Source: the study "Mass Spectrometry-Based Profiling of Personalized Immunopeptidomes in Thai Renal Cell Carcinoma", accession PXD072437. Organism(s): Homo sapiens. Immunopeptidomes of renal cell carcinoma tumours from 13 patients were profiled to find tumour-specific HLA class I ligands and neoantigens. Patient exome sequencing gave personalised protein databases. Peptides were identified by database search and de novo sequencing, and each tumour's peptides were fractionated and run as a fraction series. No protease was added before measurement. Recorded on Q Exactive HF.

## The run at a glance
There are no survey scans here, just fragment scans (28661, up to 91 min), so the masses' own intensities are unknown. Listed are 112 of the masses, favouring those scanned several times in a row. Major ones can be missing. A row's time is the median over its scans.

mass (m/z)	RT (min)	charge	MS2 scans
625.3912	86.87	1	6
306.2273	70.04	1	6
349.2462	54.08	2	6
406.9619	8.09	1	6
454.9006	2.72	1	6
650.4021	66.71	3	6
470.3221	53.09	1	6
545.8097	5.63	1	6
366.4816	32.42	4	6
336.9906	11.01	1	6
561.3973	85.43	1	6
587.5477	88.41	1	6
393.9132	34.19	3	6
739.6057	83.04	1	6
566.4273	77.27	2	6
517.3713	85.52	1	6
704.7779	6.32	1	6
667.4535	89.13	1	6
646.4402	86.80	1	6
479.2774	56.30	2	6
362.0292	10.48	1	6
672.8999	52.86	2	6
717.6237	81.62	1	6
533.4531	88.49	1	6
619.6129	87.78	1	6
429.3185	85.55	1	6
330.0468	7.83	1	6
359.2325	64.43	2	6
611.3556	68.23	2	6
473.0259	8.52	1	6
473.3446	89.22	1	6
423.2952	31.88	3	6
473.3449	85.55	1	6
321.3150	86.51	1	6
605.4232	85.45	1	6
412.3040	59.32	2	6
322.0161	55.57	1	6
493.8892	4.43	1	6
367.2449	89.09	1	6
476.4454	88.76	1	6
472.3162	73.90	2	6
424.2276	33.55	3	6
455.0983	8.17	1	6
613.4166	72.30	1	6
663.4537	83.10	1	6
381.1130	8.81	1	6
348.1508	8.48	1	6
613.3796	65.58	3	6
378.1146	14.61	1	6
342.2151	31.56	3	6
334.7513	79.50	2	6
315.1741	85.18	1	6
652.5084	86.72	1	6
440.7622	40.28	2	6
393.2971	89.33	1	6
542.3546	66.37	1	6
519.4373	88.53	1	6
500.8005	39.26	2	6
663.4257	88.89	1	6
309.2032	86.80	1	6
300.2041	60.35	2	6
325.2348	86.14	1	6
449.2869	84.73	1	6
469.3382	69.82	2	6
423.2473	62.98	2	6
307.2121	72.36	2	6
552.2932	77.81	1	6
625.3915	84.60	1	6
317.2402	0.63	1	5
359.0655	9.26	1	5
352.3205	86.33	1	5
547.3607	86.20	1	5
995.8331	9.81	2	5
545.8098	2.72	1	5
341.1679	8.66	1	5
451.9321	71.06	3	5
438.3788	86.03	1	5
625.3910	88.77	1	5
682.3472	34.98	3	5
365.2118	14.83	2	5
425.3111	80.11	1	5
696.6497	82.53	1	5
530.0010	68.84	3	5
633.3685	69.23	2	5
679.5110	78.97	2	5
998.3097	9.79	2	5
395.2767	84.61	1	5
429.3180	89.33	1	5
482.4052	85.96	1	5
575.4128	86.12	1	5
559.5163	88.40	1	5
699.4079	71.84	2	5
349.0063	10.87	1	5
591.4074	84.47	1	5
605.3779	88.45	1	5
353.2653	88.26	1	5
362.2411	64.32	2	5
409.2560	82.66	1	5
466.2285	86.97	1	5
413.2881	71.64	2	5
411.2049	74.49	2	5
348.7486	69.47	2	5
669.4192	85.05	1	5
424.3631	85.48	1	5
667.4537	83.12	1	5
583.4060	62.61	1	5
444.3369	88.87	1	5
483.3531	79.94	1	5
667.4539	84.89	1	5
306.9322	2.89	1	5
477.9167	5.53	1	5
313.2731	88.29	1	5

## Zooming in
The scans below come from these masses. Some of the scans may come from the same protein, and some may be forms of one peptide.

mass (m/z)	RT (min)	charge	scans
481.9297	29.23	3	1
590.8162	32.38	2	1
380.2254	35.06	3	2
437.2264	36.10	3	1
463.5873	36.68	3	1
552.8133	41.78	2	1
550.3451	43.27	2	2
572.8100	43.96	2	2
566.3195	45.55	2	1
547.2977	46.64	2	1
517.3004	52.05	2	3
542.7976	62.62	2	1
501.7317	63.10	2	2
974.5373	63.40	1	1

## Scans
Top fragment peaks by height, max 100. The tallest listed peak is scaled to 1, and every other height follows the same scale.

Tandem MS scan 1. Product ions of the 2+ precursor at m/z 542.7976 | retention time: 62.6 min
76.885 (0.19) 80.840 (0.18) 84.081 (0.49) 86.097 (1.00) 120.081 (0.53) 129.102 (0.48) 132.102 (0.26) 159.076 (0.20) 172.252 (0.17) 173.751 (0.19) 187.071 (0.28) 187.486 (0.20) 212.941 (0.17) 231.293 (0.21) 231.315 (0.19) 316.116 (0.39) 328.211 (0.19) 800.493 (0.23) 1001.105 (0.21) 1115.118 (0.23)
Ranking: unidentified

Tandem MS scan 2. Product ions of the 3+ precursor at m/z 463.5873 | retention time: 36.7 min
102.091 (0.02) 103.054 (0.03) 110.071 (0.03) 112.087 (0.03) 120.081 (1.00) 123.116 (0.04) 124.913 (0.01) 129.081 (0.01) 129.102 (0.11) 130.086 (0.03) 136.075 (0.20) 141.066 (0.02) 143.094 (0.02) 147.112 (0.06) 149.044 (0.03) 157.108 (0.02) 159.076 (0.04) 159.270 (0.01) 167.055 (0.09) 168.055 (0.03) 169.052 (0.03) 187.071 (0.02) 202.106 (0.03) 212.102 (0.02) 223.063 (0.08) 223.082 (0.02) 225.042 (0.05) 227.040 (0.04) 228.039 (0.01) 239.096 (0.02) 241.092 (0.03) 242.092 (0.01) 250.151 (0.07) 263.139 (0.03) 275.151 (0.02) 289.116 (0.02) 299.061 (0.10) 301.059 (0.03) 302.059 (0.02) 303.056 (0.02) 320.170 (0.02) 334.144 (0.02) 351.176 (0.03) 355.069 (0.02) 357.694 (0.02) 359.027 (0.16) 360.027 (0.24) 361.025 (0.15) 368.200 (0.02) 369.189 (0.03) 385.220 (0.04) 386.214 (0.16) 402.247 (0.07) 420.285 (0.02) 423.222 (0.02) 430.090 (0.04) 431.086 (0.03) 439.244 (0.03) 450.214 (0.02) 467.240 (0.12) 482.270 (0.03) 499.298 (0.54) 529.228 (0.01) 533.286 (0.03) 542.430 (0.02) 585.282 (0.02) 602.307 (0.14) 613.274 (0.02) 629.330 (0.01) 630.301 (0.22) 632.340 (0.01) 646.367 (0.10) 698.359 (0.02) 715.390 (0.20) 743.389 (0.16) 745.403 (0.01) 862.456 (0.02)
Ranking: {"RYFYLFPNRL": "99%"}
Protein: Beta-adrenergic receptor kinase 1 (GRK2, P25098) (or a close relative)
Fragment matches:
Imm-R-NH3 112.087
Imm-F 120.081
Imm-Y 136.075
internal PN 212.102
y4++ 250.151
b2 320.170
y3-NH3 385.220
y3 402.247
a3 439.244
b3-NH3 450.214
b3 467.240
y4-NH3 482.270
y4 499.298
a4 602.307
b4-NH3 613.274
b9++ 629.330
b4 630.301
y5 646.367
a5 715.390
b5 743.389

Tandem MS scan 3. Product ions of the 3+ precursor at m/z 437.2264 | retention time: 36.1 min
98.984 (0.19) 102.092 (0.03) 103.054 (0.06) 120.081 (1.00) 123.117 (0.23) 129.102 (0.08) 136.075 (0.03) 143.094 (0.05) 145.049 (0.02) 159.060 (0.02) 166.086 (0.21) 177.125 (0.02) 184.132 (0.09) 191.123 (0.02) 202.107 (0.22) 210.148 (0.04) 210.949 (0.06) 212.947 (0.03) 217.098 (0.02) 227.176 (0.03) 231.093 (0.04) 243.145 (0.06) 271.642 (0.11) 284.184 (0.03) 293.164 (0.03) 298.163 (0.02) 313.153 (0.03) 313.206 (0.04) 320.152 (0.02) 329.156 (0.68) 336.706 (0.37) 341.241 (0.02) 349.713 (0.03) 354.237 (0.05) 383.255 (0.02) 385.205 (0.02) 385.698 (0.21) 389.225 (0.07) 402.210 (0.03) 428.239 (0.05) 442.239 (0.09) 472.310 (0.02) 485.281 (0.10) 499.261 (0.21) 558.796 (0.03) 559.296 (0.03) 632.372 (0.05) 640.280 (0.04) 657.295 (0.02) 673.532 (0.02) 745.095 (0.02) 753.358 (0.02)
Ranking: {"RRNDDIINFF": "99%"}
Protein: Rap guanine nucleotide exchange factor 1 (RAPGEF1, Q13905)
Fragment matches:
Imm-F 120.081
y1 166.086
internal II 227.176
b4++ 271.642
y2 313.153
b2 313.206
b5-H2O++ 320.152
b5++ 329.156
b6++ 385.698
b7++ 442.239
b8++ 499.261
b5-NH3 640.280
b5 657.295
b6-NH3 753.358

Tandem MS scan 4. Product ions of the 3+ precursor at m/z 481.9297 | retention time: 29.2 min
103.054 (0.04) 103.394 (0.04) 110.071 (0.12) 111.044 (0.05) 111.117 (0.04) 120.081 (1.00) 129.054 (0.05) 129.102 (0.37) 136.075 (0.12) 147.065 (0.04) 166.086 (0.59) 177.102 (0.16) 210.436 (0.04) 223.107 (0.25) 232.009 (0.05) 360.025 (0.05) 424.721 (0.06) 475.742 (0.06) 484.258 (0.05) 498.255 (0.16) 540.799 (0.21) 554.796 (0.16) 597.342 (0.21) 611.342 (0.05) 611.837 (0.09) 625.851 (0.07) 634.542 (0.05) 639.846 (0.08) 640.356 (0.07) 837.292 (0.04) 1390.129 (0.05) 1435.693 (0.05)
Ranking: {"KRYDREFLLGF": "99%"}
Protein: Eukaryotic translation initiation factor 4 gamma 1 (EIF4G1, Q04637)
Fragment matches:
Imm-F 120.081
Imm-Y 136.075
y1 166.086
y2 223.107
b6++ 424.721
b7++ 498.255
b8++ 554.796
b9++ 611.342
b10++ 639.846

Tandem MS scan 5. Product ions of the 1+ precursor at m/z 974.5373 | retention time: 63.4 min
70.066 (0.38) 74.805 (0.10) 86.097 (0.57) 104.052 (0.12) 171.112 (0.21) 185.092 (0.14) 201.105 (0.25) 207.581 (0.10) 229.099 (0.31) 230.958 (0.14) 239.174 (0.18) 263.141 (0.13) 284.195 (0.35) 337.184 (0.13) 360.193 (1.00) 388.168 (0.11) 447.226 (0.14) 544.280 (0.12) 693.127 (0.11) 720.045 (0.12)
Ranking: {"VAIFPSPML": "99%"}
Protein: Bifunctional 3'-phosphoadenosine 5'-phosphosulfate synthase 2 (PAPSS2, O95340)
Fragment matches:
Imm-P 70.066
Imm-L/I 86.097
Imm-M 104.052
b2 171.112
internal PS 185.092
internal PM-CO 201.105
internal PM 229.099
y2 263.141
b3 284.195
y3 360.193
y4 447.226
y5 544.280

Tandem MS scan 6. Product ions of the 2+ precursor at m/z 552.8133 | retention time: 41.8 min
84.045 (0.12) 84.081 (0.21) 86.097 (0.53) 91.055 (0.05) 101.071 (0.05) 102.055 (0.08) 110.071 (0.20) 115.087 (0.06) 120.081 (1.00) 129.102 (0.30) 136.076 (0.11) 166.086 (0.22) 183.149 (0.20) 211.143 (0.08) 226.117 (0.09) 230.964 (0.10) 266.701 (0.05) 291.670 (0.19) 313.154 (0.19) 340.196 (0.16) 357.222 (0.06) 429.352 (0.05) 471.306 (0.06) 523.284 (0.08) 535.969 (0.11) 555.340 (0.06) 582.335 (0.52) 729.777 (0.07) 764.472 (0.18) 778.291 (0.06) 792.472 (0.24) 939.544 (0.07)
Ranking: {"SRIPQPLFF": "98%"}
Protein: Platelet-activating factor acetylhydrolase (PLA2G7, Q13093)
Fragment matches:
Imm-Q-NH3 84.045
Imm-L/I 86.097
Imm-Q 101.071
Imm-F 120.081
y1 166.086
internal IP-CO 183.149
internal IP 211.143
internal PQ 226.117
b5++ 291.670
y2 313.154
b6++ 340.196
b3 357.222
y4 523.284
b5 582.335
a7 764.472
b7 792.472
b8 939.544

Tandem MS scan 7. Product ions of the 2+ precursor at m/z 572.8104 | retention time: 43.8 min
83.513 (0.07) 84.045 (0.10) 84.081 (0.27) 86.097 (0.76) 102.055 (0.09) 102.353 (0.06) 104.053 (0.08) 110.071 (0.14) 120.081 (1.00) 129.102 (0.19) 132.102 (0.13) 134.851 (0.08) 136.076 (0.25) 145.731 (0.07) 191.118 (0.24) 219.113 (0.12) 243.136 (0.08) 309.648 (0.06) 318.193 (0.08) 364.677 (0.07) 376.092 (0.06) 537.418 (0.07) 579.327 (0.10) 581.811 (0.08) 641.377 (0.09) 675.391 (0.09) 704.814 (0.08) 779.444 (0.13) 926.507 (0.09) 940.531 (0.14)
Ranking: {"FAFSLYRQL": "85%"}
Protein: Alpha-1-antitrypsin (SERPINA1, P01009)
Fragment matches:
Imm-Q-NH3 84.045
Imm-L/I 86.097
Imm-F 120.081
y1 132.102
Imm-Y 136.076
a2 191.118
b2 219.113
y2-NH3 243.136
y4 579.327
y5-NH3 675.391
y6 779.444
y7 926.507

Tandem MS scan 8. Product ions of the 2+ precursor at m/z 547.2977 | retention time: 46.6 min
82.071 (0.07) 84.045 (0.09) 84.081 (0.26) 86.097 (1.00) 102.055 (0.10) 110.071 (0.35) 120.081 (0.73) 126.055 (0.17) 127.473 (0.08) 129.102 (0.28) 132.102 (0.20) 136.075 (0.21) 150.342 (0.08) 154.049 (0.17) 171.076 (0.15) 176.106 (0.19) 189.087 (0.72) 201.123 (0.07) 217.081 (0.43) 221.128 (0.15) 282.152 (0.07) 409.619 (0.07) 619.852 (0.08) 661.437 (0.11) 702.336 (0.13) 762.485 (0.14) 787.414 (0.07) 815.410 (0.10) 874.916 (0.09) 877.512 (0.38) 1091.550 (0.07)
Ranking: {"SEDTIRLFL": "99%"}
Protein: Serine/threonine-protein kinase ULK1 (ULK1, O75385)
Fragment matches:
Imm-E-H2O 84.045
Imm-L/I 86.097
Imm-E 102.055
Imm-F 120.081
y1 132.102
a2 189.087
b2 217.081
y5 661.437
b6 702.336
y6 762.485
y7 877.512

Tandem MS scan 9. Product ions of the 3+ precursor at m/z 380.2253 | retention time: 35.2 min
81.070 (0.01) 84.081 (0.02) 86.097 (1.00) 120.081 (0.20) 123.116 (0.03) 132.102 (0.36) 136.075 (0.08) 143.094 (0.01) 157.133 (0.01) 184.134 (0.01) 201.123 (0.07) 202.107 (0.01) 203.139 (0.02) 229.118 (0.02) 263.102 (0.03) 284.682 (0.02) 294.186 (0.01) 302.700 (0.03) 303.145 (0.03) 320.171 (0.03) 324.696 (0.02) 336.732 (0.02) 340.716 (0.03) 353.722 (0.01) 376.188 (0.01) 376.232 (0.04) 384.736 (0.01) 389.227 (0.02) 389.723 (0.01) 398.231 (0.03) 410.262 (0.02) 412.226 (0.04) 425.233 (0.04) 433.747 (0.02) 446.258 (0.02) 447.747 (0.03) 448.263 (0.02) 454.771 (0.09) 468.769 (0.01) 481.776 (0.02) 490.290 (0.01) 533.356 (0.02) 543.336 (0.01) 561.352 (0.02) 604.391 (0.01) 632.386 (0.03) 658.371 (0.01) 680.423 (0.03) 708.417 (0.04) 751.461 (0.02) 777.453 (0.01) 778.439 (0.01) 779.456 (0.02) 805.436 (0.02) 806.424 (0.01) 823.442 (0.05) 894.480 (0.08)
Ranking: {"YRKLFDLAL": "99%"}
Protein: Cytoplasmic FMR1-interacting protein 1 (CYFIP1, Q7L576)
Fragment matches:
Imm-K-NH3 84.081
Imm-L/I 86.097
Imm-F 120.081
y1 132.102
Imm-Y 136.075
internal DL-CO 201.123
y2 203.139
internal DL 229.118
internal FD 263.102
b2-NH3 303.145
b2 320.171
internal LFD 376.188
b6++ 412.226
b3 448.263
b7++ 468.769
a4 533.356
b4-H2O 543.336
b4 561.352
a5 680.423
b5 708.417
b6-H2O 805.436
b6-NH3 806.424
b6 823.442

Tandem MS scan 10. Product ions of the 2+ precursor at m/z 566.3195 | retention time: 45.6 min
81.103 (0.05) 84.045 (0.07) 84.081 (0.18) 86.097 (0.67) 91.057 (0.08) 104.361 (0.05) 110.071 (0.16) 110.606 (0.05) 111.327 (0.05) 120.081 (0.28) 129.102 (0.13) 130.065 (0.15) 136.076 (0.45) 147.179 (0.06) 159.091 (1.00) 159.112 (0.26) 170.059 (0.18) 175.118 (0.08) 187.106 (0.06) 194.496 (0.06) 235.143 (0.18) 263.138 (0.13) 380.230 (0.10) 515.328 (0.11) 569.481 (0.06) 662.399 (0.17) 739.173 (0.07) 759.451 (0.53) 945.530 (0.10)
Ranking: {"SVWPFLVQR": "99%"}
Protein: Phosphatidylinositol-3,5-bisphosphate 3-phosphatase MTMR8 (MTMR8, Q96EF0)
Fragment matches:
Imm-Q-NH3 84.045
Imm-L/I 86.097
Imm-F 120.081
Imm-W 159.091
a2 159.112
y1 175.118
b2 187.106
y6++ 380.230
y4 515.328
y5 662.399
y6 759.451
y7 945.530

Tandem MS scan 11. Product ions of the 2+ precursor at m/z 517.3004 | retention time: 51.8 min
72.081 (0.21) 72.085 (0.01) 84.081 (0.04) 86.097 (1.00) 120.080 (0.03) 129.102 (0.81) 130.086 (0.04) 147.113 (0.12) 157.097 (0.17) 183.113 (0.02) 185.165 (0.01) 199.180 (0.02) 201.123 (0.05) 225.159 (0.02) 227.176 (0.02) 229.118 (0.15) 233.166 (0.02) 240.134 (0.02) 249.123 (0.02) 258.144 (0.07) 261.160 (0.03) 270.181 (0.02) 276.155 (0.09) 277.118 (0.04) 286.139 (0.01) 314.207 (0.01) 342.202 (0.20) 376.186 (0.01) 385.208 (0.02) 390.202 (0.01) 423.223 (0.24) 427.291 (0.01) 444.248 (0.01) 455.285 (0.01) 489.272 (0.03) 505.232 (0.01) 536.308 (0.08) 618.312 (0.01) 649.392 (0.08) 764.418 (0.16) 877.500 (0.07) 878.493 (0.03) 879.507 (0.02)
Ranking: {"GVIDLIFEK": "99%"}
Protein: Eukaryotic translation initiation factor 4 gamma 1 (EIF4G1, Q04637)
Fragment matches:
Imm-V 72.081
Imm-K-NH3 84.081
Imm-L/I 86.097
Imm-F 120.080
a2 129.102
y1-NH3 130.086
y1 147.113
b2 157.097
internal LI-CO 199.180
internal ID-CO 201.123
internal LI 227.176
internal ID 229.118
internal IF-CO 233.166
internal FE-CO 249.123
y2-H2O 258.144
internal IF 261.160
b3 270.181
y2 276.155
internal FE 277.118
internal IDL 342.202
b4 385.208
internal IFE 390.202
y3 423.223
internal IDLI 455.285
internal DLIF 489.272
y4 536.308
y5 649.392
y6 764.418
y7 877.500

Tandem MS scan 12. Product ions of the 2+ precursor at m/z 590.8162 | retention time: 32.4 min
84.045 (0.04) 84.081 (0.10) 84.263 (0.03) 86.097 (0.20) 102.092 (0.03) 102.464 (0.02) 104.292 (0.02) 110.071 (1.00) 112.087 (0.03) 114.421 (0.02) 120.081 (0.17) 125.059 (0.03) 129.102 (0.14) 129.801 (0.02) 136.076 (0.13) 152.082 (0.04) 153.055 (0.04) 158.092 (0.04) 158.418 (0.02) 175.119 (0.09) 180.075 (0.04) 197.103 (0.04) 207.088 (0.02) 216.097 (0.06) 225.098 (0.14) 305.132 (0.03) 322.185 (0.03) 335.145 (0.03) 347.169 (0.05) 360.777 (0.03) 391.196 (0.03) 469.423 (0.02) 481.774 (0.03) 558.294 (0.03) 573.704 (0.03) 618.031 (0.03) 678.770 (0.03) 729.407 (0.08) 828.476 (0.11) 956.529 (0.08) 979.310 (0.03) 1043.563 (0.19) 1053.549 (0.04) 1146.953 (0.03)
Ranking: {"HSQVFLFFR": "99%"}
Protein: Protein DOP1A (DOP1A, Q5JWR5)
Fragment matches:
Imm-Q-NH3 84.045
Imm-L/I 86.097
Imm-H 110.071
Imm-R-NH3 112.087
Imm-F 120.081
y1-NH3 158.092
y1 175.119
a2 197.103
b2-H2O 207.088
internal SQ 216.097
b2 225.098
y2 322.185
b3-H2O 335.145
y5 729.407
y6 828.476
y7 956.529
y8 1043.563

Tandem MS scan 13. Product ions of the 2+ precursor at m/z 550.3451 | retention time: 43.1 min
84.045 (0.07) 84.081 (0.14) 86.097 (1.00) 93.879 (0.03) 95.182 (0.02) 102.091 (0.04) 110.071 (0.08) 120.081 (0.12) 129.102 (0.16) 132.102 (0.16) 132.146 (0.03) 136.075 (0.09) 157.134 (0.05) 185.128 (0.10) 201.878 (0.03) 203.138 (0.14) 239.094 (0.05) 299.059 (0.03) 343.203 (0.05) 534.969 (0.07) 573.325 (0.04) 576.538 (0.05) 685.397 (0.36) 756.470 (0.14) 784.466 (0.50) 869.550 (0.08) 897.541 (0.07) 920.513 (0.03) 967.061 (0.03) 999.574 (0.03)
Ranking: {"KTIREGVLAI": "90%"}
Protein: Ig-like V-type domain-containing protein FAM187A (FAM187A, A6NFU0)
Fragment matches:
Imm-E-H2O 84.045
Imm-K-NH3 84.081
Imm-L/I 86.097
y1 132.102
y2-H2O 185.128
y2 203.138
b6++ 343.203
b6 685.397
a7 756.470
b7 784.466
a8 869.550
b8 897.541

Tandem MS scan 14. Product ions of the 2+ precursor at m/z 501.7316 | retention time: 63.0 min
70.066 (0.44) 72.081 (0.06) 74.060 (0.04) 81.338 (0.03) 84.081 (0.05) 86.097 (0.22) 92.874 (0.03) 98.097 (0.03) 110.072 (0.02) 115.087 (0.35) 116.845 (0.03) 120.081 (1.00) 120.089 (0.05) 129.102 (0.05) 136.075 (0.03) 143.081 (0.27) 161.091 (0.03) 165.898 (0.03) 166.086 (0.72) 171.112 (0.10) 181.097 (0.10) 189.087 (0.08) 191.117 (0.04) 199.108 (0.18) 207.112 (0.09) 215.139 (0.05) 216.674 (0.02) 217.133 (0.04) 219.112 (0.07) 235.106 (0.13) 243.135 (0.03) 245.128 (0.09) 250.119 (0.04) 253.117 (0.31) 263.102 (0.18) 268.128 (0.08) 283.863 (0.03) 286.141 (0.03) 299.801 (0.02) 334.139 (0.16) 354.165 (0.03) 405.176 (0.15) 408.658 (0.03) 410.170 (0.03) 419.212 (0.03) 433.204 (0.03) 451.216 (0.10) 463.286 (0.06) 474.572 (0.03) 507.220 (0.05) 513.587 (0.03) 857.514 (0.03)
Ranking: {"AAFDFPTSF": "98%"}
Protein: Deoxyribonuclease-1-like 1 (DNASE1L1, P49184)
Fragment matches:
Imm-P 70.066
Imm-T 74.060
a2 115.087
Imm-F 120.081
b2 143.081
internal TS-CO 161.091
y1 166.086
internal PT-CO 171.112
internal PT-H2O 181.097
internal TS 189.087
internal AF-CO 191.117
internal PT 199.108
internal FP-CO 217.133
internal AF 219.112
y2-H2O 235.106
internal FP 245.128
y2 253.117
internal FD 263.102
internal PTS-H2O 268.128
internal PTS 286.141
internal AFD 334.139
y3 354.165
b4 405.176
internal FDF 410.170
y4-H2O 433.204
y4 451.216
internal FDFP 507.220

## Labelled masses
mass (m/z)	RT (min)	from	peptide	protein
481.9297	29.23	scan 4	KRYDREFLLGF	EIF4G1
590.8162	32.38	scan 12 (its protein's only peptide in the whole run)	HSQVFLFFR	DOP1A (rests on one peptide)
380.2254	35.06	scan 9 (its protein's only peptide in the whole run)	YRKLFDLAL	CYFIP1 (rests on one peptide)
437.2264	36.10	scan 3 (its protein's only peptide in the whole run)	RRNDDIINFF	RAPGEF1 (rests on one peptide)
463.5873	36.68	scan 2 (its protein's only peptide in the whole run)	RYFYLFPNRL	GRK2 (or a close relative) (rests on one peptide)
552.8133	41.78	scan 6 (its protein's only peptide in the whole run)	SRIPQPLFF	PLA2G7 (rests on one peptide)
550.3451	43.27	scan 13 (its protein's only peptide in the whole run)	KTIREGVLAI	FAM187A (rests on one peptide)
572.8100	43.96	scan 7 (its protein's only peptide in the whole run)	FAFSLYRQL	SERPINA1 (rests on one peptide)
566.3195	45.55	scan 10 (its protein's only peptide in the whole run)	SVWPFLVQR	MTMR8 (rests on one peptide)
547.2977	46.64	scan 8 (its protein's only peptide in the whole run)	SEDTIRLFL	ULK1 (rests on one peptide)
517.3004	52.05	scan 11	GVIDLIFEK	EIF4G1
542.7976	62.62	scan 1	unassigned	-
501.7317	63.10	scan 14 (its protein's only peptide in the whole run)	AAFDFPTSF	DNASE1L1 (rests on one peptide)
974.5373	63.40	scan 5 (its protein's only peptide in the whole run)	VAIFPSPML	PAPSS2 (rests on one peptide)

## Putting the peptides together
- Scans 4 and 11: 2 peptides of Eukaryotic translation initiation factor 4 gamma 1 (EIF4G1, Q04637). These scans cover residues 610-620 and 796-804 of its 1599 residues.